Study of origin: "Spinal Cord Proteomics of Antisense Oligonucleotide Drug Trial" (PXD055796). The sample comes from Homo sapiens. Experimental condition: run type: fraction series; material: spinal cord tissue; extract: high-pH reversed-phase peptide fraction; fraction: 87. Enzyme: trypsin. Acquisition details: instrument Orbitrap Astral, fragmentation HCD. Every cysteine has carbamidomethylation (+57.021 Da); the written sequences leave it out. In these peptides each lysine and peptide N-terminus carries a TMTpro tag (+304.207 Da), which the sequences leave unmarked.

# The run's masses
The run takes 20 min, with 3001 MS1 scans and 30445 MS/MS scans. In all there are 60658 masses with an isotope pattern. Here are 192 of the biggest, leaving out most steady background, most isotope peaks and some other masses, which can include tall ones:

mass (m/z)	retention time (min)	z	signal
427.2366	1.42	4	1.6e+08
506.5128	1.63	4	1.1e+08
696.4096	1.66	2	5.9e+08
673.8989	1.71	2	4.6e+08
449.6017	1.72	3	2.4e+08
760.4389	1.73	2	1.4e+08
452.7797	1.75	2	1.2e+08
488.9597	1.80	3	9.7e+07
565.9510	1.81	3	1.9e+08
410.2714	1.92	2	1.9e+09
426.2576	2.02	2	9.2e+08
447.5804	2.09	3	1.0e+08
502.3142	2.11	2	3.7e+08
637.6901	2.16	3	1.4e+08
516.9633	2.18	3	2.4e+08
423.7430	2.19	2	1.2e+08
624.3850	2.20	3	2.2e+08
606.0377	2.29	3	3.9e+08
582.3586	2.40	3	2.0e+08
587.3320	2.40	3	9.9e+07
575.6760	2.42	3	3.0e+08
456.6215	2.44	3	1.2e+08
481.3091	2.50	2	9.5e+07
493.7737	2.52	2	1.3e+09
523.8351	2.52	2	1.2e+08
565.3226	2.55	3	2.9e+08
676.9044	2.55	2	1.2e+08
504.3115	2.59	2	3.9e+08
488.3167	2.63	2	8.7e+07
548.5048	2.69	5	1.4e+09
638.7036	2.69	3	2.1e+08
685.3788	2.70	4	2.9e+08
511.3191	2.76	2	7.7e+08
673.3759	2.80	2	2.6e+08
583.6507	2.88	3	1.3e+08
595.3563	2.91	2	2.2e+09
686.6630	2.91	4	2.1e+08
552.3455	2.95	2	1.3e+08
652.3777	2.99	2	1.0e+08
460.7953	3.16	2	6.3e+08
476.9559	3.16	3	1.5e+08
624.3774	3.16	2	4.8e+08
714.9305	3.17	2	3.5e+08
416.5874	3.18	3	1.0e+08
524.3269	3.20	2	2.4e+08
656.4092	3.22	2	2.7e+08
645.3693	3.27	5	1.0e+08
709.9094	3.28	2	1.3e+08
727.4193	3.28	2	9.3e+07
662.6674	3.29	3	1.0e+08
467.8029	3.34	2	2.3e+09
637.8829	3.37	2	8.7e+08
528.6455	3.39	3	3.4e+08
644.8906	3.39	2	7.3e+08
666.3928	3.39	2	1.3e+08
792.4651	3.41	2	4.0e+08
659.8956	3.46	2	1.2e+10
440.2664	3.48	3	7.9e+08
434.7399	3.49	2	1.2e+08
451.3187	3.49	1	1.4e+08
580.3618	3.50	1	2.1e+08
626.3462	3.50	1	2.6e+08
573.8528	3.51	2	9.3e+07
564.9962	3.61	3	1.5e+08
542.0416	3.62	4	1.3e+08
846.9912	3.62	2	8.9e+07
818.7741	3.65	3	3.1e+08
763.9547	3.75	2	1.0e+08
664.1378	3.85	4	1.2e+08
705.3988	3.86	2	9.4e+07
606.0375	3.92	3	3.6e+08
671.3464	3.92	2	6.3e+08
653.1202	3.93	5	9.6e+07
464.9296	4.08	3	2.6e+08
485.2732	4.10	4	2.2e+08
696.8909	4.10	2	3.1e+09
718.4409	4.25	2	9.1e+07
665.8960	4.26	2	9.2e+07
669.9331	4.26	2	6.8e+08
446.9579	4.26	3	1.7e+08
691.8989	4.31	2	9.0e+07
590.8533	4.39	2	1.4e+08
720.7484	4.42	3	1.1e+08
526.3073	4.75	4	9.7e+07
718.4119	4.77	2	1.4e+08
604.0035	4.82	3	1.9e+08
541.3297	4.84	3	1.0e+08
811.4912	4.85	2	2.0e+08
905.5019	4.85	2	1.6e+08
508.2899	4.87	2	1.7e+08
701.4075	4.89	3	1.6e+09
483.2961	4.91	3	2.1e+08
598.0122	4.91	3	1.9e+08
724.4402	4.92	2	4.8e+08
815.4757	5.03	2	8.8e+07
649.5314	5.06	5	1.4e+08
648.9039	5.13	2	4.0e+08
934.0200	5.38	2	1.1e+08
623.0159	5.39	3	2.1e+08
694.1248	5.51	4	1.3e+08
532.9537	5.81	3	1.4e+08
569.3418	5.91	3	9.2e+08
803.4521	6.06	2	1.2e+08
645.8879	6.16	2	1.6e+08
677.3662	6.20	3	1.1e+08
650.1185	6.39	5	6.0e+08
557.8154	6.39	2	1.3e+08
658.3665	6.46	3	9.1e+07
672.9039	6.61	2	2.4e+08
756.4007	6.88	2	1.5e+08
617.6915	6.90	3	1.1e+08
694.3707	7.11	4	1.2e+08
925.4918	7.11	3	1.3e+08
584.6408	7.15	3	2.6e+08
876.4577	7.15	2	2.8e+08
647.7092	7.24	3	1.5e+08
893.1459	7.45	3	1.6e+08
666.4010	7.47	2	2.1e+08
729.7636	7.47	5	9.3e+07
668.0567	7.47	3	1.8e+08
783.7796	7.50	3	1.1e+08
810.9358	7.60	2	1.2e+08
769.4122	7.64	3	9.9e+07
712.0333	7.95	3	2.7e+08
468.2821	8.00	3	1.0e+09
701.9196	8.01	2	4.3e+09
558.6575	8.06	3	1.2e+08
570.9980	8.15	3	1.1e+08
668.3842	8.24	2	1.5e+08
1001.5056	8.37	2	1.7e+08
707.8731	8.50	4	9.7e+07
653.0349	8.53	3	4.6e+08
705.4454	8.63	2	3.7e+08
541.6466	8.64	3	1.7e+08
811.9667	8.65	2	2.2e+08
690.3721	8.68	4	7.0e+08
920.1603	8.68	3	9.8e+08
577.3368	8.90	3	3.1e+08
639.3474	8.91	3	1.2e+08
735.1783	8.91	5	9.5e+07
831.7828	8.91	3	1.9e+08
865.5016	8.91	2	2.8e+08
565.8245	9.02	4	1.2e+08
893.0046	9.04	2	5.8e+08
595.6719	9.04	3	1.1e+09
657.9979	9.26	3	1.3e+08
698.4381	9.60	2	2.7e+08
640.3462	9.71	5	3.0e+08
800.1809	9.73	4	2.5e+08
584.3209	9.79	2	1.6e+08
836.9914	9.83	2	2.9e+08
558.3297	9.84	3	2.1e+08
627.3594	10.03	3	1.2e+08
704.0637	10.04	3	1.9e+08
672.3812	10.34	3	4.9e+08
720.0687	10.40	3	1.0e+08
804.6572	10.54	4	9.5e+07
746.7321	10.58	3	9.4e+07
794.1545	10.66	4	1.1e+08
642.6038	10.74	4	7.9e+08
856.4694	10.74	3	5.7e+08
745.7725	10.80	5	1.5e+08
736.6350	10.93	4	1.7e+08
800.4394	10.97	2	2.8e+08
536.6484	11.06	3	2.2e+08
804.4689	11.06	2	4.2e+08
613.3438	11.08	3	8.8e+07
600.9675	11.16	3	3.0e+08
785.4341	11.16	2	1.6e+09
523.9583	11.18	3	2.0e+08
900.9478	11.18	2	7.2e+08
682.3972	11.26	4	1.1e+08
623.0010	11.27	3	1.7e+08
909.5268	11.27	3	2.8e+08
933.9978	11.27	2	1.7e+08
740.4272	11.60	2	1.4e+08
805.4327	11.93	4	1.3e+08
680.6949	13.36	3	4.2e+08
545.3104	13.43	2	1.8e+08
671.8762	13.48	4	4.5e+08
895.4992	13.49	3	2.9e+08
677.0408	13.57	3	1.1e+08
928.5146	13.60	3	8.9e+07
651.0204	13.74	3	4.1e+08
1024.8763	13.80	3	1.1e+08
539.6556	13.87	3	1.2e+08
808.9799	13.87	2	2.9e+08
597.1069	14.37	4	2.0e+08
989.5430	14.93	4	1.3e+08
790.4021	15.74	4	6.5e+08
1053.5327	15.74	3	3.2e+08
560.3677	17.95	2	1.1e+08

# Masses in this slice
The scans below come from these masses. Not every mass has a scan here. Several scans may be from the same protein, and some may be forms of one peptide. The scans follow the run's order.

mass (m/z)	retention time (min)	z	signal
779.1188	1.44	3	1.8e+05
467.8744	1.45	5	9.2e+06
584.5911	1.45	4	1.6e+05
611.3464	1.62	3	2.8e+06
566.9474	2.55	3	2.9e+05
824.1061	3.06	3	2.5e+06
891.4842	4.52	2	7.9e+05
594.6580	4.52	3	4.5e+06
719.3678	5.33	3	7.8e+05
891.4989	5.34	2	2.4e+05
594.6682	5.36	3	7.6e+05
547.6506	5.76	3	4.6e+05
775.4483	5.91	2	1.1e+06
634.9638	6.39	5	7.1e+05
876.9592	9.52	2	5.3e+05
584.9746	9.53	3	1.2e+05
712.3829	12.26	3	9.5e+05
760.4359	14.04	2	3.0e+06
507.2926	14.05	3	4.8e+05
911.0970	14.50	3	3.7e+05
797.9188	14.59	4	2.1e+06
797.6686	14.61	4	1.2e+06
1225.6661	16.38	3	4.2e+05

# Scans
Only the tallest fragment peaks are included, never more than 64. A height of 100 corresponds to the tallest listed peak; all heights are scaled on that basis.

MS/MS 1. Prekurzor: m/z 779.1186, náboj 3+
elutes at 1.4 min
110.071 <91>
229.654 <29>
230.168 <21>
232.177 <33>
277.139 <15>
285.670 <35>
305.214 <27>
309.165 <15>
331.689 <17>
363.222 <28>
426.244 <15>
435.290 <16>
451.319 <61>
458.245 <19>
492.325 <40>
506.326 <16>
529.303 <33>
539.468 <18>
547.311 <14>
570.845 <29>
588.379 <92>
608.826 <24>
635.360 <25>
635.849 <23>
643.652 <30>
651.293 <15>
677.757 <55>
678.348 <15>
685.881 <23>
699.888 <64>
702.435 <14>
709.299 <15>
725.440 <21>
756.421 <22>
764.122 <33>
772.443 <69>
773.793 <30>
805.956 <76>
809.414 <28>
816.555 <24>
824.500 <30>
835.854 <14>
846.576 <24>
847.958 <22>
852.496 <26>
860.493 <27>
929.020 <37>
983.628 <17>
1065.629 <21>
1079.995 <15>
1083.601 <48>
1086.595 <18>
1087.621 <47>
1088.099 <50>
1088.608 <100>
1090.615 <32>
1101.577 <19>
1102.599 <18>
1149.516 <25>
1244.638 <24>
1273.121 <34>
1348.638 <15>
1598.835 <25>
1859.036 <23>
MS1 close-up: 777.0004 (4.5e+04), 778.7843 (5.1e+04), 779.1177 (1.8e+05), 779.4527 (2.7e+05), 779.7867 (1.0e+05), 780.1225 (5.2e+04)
Peptide: KHHEEEIVHHK [almost certain, 99%]
Fragment annotation:
* 451.319 = y1
* 588.379 = y2
* 725.440 = y3
* 363.222 = y3(2+)
* 824.500 = y4
* 1598.835 = y10
* 506.326 = b3(2+)
* 570.845 = b4(2+)
* 635.360 = b5(2+)
* 699.888 = b6(2+)
* 756.421 = b7(2+)
* 805.956 = b8(2+)
* 846.576 = a2
* 983.628 = a3
* 110.071 = immonium H
* 305.214 = whole tag

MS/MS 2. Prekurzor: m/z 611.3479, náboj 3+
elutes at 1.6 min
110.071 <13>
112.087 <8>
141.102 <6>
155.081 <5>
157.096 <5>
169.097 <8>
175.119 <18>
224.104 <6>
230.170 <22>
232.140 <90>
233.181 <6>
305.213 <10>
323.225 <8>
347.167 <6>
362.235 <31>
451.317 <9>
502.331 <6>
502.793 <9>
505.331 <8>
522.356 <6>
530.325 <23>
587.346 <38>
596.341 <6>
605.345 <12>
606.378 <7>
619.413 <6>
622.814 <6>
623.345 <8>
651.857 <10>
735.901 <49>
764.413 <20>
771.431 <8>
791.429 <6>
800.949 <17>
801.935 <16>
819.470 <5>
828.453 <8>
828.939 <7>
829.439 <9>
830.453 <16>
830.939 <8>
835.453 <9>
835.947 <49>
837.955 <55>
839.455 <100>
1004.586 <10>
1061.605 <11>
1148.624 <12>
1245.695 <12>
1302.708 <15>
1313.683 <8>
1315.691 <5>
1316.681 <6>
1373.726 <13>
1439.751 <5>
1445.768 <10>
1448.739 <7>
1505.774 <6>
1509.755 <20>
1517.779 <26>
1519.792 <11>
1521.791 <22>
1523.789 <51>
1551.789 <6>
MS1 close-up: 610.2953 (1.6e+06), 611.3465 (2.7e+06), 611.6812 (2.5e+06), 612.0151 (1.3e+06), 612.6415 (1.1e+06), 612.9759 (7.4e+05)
Peptide: GPAGPSGPAGKDGR [almost certain, 99%]
Fragment annotation:
* 175.119 = y1
* 232.140 = y2
* 347.167 = y3
* 1004.586 = y7
* 502.793 = y7(2+)
* 1061.605 = y8
* 1148.624 = y9
* 1245.695 = y10
* 623.345 = y10(2+)
* 1302.708 = y11
* 651.857 = y11(2+)
* 735.901 = y13(2+)
* 362.235 = b1
* 530.325 = b3
* 587.346 = b4
* 771.431 = b6
* 828.453 = b7
* 800.949 = b12(2+)
* 819.470 = y5-NH3
* 502.331 = a3
* 605.345 = prec-H2O(3+)
* 112.087 = immonium R-NH3
* 305.213 = whole tag

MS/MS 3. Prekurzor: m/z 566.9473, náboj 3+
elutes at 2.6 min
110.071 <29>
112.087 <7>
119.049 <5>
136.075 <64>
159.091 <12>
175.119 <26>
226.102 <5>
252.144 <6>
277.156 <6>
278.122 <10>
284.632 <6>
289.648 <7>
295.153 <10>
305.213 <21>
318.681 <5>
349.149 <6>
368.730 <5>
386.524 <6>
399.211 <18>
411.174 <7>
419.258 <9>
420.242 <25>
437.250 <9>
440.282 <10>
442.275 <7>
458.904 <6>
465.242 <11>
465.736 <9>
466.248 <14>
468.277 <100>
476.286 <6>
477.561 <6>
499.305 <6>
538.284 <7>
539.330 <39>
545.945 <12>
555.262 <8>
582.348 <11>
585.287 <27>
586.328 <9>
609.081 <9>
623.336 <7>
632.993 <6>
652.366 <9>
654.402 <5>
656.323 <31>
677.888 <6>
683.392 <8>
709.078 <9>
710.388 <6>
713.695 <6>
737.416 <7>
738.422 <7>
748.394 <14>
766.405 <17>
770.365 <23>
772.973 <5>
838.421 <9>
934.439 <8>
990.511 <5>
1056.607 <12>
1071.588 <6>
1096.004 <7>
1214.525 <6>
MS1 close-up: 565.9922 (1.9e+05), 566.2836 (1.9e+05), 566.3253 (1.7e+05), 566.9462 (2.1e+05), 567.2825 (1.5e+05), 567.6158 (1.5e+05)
Peptide: YPSNYNAWSHR [almost certain, 99%]
Fragment annotation:
* 175.119 = y1
* 399.211 = y3
* 585.287 = y4
* 656.323 = y5
* 770.365 = y6
* 468.277 = b1
* 652.366 = b3
* 766.405 = b4
* 295.153 = y2-NH3
* 284.632 = y4-NH3(2+)
* 1214.525 = y10-NH3
* 748.394 = b4-H2O
* 440.282 = a1
* 349.149 = int YNA
* 411.174 = int WSH
* 110.071 = immonium H
* 112.087 = immonium R-NH3
* 136.075 = immonium Y
* 159.091 = immonium W
* 305.213 = whole tag

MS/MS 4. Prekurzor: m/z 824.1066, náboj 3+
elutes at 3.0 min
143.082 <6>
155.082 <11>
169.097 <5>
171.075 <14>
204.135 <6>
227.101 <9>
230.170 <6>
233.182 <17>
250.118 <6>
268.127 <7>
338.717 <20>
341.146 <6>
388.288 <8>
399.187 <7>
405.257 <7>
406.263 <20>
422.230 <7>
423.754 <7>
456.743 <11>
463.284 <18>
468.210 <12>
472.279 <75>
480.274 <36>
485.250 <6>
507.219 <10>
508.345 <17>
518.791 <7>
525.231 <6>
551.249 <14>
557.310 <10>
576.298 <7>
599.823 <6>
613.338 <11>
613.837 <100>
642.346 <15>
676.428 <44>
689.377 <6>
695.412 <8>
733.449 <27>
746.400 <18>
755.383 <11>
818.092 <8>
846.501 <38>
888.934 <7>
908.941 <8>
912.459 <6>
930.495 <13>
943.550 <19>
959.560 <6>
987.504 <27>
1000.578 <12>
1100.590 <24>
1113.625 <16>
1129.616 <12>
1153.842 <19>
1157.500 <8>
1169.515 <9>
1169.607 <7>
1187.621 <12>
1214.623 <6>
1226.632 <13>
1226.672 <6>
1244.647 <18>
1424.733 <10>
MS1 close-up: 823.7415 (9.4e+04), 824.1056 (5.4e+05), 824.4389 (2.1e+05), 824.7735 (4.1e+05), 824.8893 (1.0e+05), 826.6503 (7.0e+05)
Peptide: TGP(+15.99)P(+15.99)GPSGISGP(+15.99)P(+15.99)GPP(+15.99)GPAGK [highly likely, 90%]
Fragment annotation:
* 508.345 = y2
* 676.428 = y4
* 338.717 = y4(2+)
* 733.449 = y5
* 846.501 = y6
* 423.754 = y6(2+)
* 943.550 = y7
* 472.279 = y7(2+)
* 1000.578 = y8
* 1113.625 = y9
* 557.310 = y9(2+)
* 1226.672 = y10
* 613.837 = y10(2+)
* 642.346 = y11(2+)
* 406.263 = b1
* 463.284 = b2
* 689.377 = b4
* 746.400 = b5
* 930.495 = b7
* 987.504 = b8
* 1100.590 = b9
* 1187.621 = b10
* 1244.647 = b11
* 912.459 = b7-H2O
* 1169.607 = b10-H2O
* 1226.632 = b11-H2O
* 818.092 = prec-H2O(3+)
* 143.082 = int GP(+15.99)-CO
* 155.082 = int GP
* 169.097 = int PA
* 171.075 = int GP(+15.99)
* 227.101 = int P(+15.99)P(+15.99)
* 268.127 = int P(+15.99)GP
* 341.146 = int GP(+15.99)P(+15.99)G
* 468.210 = int P(+15.99)P(+15.99)GPS
* 525.231 = int P(+15.99)P(+15.99)GPSG
* 551.249 = int P(+15.99)P(+15.99)GPP(+15.99)G

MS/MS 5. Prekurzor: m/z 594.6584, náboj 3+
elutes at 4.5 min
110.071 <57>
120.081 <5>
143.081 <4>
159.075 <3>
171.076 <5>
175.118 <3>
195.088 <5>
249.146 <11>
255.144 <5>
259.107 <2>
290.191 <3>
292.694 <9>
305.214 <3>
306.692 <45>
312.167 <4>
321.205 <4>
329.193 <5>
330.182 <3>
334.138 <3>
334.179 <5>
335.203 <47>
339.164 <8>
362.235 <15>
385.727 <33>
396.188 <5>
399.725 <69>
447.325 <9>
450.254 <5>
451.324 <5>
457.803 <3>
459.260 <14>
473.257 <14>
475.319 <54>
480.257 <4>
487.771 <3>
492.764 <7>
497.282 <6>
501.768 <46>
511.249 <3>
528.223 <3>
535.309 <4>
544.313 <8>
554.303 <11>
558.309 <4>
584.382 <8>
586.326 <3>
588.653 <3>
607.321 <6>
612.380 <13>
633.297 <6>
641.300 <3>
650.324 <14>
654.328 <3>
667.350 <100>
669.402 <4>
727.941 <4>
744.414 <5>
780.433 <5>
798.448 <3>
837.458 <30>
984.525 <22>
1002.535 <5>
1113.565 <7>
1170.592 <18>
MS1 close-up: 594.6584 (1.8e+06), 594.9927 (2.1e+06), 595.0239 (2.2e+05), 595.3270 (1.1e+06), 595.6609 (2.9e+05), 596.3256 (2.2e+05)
Peptide: GLHGEFGLP(+15.99)GPAGPR [highly likely, 90%]
Fragment annotation:
* 175.118 = y1
* 329.193 = y3
* 497.282 = y5
* 249.146 = y5(2+)
* 554.303 = y6
* 667.350 = y7
* 334.179 = y7(2+)
* 780.433 = y8
* 837.458 = y9
* 984.525 = y10
* 492.764 = y10(2+)
* 1113.565 = y11
* 1170.592 = y12
* 654.328 = y13(2+)
* 362.235 = b1
* 475.319 = b2
* 612.380 = b3
* 306.692 = b3(2+)
* 669.402 = b4
* 335.203 = b4(2+)
* 798.448 = b5
* 399.725 = b5(2+)
* 473.257 = b6(2+)
* 1002.535 = b7
* 501.768 = b7(2+)
* 558.309 = b8(2+)
* 255.144 = y2-NH3
* 312.167 = y3-NH3
* 480.257 = y5-NH3
* 650.324 = y7-NH3
* 447.325 = a2
* 584.382 = a3
* 588.653 = prec-H2O(3+)
* 143.081 = int P(+15.99)G-CO
* 171.076 = int P(+15.99)G
* 195.088 = int HG
* 334.138 = int GEF
* 339.164 = int P(+15.99)GPA
* 396.188 = int P(+15.99)GPAG
* 110.071 = immonium H
* 120.081 = immonium F
* 305.214 = whole tag

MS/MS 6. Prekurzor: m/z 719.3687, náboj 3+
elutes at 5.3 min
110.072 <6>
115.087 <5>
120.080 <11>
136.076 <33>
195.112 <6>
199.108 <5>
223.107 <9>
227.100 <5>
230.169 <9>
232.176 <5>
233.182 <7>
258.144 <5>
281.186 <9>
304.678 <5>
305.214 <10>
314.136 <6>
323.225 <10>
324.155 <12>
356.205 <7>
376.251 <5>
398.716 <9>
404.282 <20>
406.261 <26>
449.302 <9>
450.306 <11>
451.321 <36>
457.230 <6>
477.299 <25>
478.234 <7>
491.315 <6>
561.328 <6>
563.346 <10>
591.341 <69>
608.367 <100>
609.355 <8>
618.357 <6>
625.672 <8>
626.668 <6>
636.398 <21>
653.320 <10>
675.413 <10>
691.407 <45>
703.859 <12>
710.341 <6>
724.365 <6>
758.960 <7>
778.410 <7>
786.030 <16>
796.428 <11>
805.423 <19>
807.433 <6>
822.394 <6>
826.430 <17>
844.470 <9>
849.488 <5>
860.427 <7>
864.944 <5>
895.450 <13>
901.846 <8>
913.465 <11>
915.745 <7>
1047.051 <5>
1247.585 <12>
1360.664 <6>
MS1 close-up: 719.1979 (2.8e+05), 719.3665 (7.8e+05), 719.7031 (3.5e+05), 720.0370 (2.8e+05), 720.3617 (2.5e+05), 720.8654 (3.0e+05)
Peptide: VSGYDSYGNICGQK [almost certain, 99%]
Fragment annotation:
* 451.321 = y1
* 636.398 = y3
* 796.428 = y4
* 398.716 = y4(2+)
* 404.282 = b1
* 491.315 = b2
* 826.430 = b5
* 913.465 = b6
* 1247.585 = b9
* 1360.664 = b10
* 895.450 = b6-H2O
* 136.076 = immonium Y
* 305.214 = whole tag

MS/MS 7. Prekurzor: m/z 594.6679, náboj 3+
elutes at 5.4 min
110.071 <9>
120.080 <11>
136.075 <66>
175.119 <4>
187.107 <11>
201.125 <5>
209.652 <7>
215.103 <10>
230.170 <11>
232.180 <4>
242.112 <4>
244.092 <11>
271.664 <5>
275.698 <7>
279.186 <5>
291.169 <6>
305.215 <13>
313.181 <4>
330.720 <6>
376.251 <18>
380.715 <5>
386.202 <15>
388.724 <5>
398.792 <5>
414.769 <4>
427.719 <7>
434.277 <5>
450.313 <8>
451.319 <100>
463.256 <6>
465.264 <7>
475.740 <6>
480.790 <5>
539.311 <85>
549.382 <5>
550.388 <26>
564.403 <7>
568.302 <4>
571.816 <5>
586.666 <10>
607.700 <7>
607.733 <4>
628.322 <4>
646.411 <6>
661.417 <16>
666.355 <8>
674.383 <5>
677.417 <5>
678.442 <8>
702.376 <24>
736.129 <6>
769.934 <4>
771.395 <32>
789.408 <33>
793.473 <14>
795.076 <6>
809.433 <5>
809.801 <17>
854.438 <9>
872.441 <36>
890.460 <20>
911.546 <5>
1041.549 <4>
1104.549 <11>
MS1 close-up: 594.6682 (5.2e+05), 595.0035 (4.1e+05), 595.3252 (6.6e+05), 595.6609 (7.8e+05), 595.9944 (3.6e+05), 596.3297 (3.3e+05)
Peptide: AYYSTVDQVK [almost certain, 99%]
Fragment annotation:
* 451.319 = y1
* 550.388 = y2
* 275.698 = y2(2+)
* 678.442 = y3
* 793.473 = y4
* 376.251 = b1
* 539.311 = b2
* 702.376 = b3
* 789.408 = b4
* 890.460 = b5
* 1104.549 = b7
* 661.417 = y3-NH3
* 388.724 = y4-NH3(2+)
* 771.395 = b4-H2O
* 872.441 = b5-H2O
* 674.383 = a3
* 187.107 = int VD-CO
* 201.125 = int TV
* 215.103 = int VD
* 244.092 = int DQ
* 136.075 = immonium Y
* 305.215 = whole tag

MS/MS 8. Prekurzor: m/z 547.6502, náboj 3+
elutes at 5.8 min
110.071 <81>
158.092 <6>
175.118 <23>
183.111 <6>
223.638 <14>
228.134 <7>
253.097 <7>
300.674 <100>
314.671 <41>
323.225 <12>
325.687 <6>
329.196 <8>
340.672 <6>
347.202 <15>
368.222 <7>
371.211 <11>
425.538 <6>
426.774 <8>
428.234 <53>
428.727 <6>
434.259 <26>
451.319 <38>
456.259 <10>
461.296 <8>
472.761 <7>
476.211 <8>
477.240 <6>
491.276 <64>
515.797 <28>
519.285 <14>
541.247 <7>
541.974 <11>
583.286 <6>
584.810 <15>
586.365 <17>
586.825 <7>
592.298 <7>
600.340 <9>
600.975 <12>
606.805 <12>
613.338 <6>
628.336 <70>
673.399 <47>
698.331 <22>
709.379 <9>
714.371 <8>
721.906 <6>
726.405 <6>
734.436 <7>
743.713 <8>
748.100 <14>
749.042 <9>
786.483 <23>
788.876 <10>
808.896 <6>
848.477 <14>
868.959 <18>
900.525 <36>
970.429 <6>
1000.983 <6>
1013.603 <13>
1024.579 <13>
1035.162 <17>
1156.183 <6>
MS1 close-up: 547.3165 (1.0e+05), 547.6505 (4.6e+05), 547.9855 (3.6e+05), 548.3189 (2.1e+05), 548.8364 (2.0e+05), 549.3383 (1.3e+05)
Peptide: EGHINLSGLQLR [almost certain, 99%]
Fragment annotation:
* 175.118 = y1
* 586.365 = y5
* 673.399 = y6
* 786.483 = y7
* 900.525 = y8
* 1013.603 = y9
* 434.259 = b1
* 491.276 = b2
* 628.336 = b3
* 314.671 = b3(2+)
* 371.211 = b4(2+)
* 428.234 = b5(2+)
* 613.338 = b9(2+)
* 158.092 = y1-NH3
* 519.285 = b7-H2O(2+)
* 600.340 = a3
* 541.974 = prec-NH3(3+)
* 228.134 = int IN
* 110.071 = immonium H

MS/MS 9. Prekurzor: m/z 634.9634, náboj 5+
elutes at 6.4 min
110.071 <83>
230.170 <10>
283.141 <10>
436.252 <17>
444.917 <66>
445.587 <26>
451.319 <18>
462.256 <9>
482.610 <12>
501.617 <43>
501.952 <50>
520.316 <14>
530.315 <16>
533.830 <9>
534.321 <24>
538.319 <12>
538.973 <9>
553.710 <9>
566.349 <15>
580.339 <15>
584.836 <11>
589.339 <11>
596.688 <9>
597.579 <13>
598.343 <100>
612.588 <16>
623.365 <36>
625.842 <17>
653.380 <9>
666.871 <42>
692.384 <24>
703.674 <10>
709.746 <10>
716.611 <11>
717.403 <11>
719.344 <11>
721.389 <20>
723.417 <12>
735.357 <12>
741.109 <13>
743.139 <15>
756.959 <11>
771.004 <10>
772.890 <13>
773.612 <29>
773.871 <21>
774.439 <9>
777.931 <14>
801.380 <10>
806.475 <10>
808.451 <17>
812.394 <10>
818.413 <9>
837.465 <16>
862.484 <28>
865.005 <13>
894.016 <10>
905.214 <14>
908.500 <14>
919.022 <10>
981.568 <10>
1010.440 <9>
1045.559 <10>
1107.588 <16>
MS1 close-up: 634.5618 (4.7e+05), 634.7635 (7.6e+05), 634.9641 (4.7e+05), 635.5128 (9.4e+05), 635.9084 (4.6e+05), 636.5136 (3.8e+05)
Peptide: KAEEEHLGILGPQLHADVGDK with an M+2 precursor [almost certain, 99%]
Fragment annotation:
* 451.319 = y1
* 566.349 = y2
* 623.365 = y3
* 837.465 = y5
* 908.500 = y6
* 1045.559 = y7
* 692.384 = y10(2+)
* 862.484 = y14(2+)
* 919.022 = y15(2+)
* 533.830 = b4(2+)
* 598.343 = b5(2+)
* 666.871 = b6(2+)
* 444.917 = b6(3+)
* 723.417 = b7(2+)
* 482.610 = b7(3+)
* 501.617 = b8(3+)
* 865.005 = b10(2+)
* 1107.588 = y18-H2O(2+)
* 589.339 = b5-H2O(2+)
* 283.141 = int GPQ
* 110.071 = immonium H
* 501.952 = b8(3+)+i

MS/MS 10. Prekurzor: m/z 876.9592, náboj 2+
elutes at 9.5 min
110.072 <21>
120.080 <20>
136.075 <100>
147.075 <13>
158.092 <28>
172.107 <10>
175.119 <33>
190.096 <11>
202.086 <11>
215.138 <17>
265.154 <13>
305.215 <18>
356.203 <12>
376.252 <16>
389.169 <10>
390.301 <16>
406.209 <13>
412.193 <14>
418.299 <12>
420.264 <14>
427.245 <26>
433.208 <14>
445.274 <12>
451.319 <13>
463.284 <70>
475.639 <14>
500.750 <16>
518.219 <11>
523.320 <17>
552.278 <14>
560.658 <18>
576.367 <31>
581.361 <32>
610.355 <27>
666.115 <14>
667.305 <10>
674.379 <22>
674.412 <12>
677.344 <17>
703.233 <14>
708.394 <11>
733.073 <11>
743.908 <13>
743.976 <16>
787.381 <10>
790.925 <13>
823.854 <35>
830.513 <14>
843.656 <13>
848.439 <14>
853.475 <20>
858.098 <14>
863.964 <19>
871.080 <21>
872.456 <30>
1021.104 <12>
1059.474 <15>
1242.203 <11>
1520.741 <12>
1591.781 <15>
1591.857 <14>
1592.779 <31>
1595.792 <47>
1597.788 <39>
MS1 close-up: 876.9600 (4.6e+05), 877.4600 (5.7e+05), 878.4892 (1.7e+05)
Peptide: LYLQYTDETFR [almost certain, 99%]
Fragment annotation:
* 175.119 = y1
* 552.278 = y4
* 667.305 = y5
* 1059.474 = y8
* 418.299 = b1
* 581.361 = b2
* 158.092 = y1-NH3
* 406.209 = y3-NH3
* 390.301 = a1
* 120.080 = immonium F
* 136.075 = immonium Y
* 305.215 = whole tag

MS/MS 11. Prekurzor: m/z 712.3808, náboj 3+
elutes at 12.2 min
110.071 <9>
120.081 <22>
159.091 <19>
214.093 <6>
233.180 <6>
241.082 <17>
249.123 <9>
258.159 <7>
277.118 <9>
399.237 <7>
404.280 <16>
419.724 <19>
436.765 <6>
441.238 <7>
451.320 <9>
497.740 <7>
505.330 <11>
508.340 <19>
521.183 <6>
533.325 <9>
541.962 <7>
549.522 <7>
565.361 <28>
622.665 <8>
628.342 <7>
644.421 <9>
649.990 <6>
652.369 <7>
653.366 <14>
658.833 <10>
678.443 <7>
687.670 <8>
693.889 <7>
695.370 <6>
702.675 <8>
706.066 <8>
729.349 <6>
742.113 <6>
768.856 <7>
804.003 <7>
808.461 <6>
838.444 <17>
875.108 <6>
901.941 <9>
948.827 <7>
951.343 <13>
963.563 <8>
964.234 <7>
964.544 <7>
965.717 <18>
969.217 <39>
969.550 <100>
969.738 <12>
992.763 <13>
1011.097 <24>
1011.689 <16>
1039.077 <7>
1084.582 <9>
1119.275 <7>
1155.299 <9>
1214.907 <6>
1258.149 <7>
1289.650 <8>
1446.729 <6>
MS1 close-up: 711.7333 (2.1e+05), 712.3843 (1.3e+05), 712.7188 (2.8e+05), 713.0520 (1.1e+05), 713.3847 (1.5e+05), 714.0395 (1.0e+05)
Peptide: VTM(+15.99)WVFEEDIGGK [almost certain, 99%]
Fragment annotation:
* 451.320 = y1
* 508.340 = y2
* 565.361 = y3
* 678.443 = y4
* 404.280 = b1
* 505.330 = b2
* 652.369 = b3
* 838.444 = b4
* 1084.582 = b6
* 120.081 = immonium F
* 159.091 = immonium W

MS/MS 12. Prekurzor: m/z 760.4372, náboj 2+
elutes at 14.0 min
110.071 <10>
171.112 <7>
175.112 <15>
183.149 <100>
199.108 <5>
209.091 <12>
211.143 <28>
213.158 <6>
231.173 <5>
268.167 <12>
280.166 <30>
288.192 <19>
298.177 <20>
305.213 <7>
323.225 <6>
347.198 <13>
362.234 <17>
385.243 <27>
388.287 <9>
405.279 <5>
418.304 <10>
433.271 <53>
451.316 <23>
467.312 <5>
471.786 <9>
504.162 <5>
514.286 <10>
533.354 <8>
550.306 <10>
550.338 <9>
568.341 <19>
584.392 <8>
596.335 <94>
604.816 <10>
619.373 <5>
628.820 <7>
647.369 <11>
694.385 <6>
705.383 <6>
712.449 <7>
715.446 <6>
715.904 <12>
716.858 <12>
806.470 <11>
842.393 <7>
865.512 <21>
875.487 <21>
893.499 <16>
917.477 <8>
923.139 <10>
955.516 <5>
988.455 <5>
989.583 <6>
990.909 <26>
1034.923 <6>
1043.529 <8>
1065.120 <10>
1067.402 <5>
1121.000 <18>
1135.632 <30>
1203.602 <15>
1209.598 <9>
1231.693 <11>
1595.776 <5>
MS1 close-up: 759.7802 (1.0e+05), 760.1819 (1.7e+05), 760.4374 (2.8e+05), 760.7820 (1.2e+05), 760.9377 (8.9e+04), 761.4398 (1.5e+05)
Peptide: GAYPLSIEPIGV [almost certain, 99%]
Fragment annotation:
* 288.192 = y3
* 385.243 = y4
* 514.286 = y5
* 362.234 = b1
* 433.271 = b2
* 596.335 = b3
* 806.470 = b5
* 893.499 = b6
* 1135.632 = b8
* 875.487 = b6-H2O
* 405.279 = a2
* 568.341 = a3
* 865.512 = a6
* 268.167 = int PIG
* 280.166 = int PLS-H2O
* 298.177 = int PLS
* 305.213 = whole tag

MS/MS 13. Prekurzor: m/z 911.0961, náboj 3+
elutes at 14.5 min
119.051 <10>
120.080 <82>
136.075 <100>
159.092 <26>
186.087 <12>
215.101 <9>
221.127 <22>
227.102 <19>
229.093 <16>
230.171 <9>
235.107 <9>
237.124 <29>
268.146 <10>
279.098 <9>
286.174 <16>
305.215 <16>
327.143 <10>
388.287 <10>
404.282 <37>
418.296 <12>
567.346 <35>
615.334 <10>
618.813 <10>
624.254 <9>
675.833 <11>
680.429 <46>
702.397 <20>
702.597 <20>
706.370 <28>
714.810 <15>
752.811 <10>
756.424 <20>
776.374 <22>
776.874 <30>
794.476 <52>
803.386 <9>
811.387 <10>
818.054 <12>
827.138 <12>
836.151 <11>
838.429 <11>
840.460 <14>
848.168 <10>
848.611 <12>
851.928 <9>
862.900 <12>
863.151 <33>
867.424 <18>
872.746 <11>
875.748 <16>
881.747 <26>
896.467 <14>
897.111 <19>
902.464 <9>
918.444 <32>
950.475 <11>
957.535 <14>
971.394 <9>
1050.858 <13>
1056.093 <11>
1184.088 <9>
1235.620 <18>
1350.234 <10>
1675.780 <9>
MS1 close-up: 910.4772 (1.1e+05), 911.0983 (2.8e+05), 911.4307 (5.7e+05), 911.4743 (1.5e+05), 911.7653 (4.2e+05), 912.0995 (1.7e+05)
Peptide: VYINYYDMNAANVGWNNSTFA [highly likely, 90%]
Fragment annotation:
* 237.124 = y2
* 404.282 = b1
* 567.346 = b2
* 680.429 = b3
* 794.476 = b4
* 957.535 = b5
* 1235.620 = b7
* 120.080 = immonium F
* 136.075 = immonium Y
* 159.092 = immonium W
* 305.215 = whole tag

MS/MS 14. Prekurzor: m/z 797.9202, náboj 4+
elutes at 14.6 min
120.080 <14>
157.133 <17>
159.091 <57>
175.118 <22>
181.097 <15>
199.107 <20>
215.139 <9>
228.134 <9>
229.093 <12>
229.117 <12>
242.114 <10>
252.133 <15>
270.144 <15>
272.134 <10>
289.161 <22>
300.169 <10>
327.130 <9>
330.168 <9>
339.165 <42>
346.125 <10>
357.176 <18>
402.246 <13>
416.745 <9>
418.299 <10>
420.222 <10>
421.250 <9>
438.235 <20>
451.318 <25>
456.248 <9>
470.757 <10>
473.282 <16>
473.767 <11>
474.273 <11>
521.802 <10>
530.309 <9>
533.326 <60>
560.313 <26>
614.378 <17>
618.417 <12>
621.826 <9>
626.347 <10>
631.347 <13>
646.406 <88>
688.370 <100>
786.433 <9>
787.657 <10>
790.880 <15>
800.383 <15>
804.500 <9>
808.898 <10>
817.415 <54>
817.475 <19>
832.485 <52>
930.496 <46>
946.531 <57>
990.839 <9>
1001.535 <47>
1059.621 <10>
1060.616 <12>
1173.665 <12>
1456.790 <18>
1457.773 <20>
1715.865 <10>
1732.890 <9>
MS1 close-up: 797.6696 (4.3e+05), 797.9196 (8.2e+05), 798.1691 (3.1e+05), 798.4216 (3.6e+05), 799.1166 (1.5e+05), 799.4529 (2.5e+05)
Peptide: LDLWNLNNDTEVPTASVAIEGASALNR with an M+1 precursor [almost certain, 98%]
Fragment annotation:
* 175.118 = y1
* 289.161 = y2
* 402.246 = y3
* 473.282 = y4
* 560.313 = y5
* 631.347 = y6
* 688.370 = y7
* 817.415 = y8
* 930.496 = y9
* 1001.535 = y10
* 1456.790 = y15
* 418.299 = b1
* 533.326 = b2
* 646.406 = b3
* 832.485 = b4
* 946.531 = b5
* 1059.621 = b6
* 1173.665 = b7
* 272.134 = y2-NH3
* 456.248 = y4-NH3
* 800.383 = y8-NH3
* 618.417 = a3
* 181.097 = int PT-H2O
* 199.107 = int PT
* 228.134 = int NL
* 229.093 = int NN
* 229.117 = int DL
* 252.133 = int PTA-H2O
* 270.144 = int PTA
* 300.169 = int LW
* 330.168 = int TEV
* 346.125 = int DTE
* 357.176 = int PTAS
* 159.091 = immonium W
* 1060.616 = b6+i

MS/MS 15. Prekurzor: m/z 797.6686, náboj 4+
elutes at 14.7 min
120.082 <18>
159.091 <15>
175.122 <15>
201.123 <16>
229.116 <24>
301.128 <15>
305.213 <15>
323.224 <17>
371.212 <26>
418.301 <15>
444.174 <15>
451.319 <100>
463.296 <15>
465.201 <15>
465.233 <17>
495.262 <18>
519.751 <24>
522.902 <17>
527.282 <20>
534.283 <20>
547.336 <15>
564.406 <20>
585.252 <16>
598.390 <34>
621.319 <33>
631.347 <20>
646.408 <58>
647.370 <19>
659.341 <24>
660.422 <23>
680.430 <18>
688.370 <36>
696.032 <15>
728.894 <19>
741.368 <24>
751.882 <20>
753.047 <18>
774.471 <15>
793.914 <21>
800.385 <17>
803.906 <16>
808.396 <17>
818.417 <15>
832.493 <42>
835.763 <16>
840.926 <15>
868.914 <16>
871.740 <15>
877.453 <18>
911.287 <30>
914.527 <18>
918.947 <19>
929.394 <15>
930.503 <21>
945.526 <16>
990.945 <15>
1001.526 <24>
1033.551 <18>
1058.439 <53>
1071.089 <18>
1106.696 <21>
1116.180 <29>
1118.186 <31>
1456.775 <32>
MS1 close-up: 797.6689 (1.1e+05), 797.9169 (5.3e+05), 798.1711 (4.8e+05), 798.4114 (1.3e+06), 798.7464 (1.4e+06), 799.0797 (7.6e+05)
Peptide: LDLWNLNNDTEVPTASVAIEGASALNR [highly likely, 90%]
Fragment annotation:
* 175.122 = y1
* 631.347 = y6
* 688.370 = y7
* 930.503 = y9
* 1001.526 = y10
* 1456.775 = y15
* 728.894 = y15(2+)
* 418.301 = b1
* 646.408 = b3
* 832.493 = b4
* 800.385 = y8-NH3
* 621.319 = y13-NH3(2+)
* 527.282 = int PTASVA
* 159.091 = immonium W
* 305.213 = whole tag

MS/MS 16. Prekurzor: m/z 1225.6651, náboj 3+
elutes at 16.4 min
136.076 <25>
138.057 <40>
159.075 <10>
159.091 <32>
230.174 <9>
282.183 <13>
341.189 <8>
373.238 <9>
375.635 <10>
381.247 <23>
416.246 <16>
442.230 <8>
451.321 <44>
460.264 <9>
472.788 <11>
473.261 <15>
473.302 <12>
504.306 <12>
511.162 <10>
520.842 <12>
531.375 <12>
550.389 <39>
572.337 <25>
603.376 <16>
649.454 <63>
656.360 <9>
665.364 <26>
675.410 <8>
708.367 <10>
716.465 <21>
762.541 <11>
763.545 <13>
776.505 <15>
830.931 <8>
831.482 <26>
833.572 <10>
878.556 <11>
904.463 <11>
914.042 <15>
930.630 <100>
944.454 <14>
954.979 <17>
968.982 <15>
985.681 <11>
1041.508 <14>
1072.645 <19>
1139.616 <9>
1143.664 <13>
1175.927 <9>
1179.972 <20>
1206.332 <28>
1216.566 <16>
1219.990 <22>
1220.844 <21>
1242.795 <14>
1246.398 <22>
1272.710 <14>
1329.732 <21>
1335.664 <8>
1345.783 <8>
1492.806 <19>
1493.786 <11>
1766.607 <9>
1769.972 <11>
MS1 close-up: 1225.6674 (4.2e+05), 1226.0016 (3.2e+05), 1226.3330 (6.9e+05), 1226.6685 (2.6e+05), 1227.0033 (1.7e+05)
Peptide: unidentified

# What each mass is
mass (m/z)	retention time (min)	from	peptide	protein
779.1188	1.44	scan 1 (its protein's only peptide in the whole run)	KHHEEEIVHHK	ATP5IF1 (rests on one peptide)
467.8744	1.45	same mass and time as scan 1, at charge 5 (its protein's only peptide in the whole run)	KHHEEEIVHHK	ATP5IF1 (rests on one peptide)
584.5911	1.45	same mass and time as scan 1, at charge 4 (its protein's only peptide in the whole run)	KHHEEEIVHHK	ATP5IF1 (rests on one peptide)
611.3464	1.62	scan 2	GPAGPSGPAGKDGR	COL1A2
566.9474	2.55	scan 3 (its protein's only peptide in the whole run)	YPSNYNAWSHR	PTAR1 (rests on one peptide)
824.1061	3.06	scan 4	TGP(+15.99)P(+15.99)GPSGISGP(+15.99)P(+15.99)GPP(+15.99)GPAGK	COL1A2
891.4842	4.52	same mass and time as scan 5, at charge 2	GLHGEFGLP(+15.99)GPAGPR	COL1A2
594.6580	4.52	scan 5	GLHGEFGLP(+15.99)GPAGPR	COL1A2
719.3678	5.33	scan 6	VSGYDSYGNICGQK	SLC44A1
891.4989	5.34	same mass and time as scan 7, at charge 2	AYYSTVDQVK	CP
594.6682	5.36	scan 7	AYYSTVDQVK	CP
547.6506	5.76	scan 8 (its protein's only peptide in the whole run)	EGHINLSGLQLR	BLTP1 (rests on one peptide)
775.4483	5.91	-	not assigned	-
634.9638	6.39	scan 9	KAEEEHLGILGPQLHADVGDK with an M+2 precursor	CP
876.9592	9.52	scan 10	LYLQYTDETFR	CP
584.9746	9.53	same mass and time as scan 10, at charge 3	LYLQYTDETFR	CP
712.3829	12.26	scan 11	VTM(+15.99)WVFEEDIGGK	GPD1
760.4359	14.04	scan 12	GAYPLSIEPIGV	CP
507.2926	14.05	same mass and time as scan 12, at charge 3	GAYPLSIEPIGV	CP
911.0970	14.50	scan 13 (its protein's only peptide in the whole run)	VYINYYDMNAANVGWNNSTFA	MIF (rests on one peptide)
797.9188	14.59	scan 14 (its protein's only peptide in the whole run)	LDLWNLNNDTEVPTASVAIEGASALNR with an M+1 precursor	DYNC1I1 (rests on one peptide)
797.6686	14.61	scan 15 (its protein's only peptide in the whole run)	LDLWNLNNDTEVPTASVAIEGASALNR	DYNC1I1 (rests on one peptide)
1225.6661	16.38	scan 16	not assigned	-

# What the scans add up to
- Scans 2, 4 and 5: 3 peptides of Collagen alpha-2(I) chain (COL1A2, P08123). These scans cover residues 574-588, 795-815 and 1054-1067 of its 1366 residues.
- Scans 7, 9, 10 and 12: 4 peptides of Ceruloplasmin (CP, P00450). These scans cover residues 71-81, 469-480, 799-819 and 878-887 of its 1065 residues.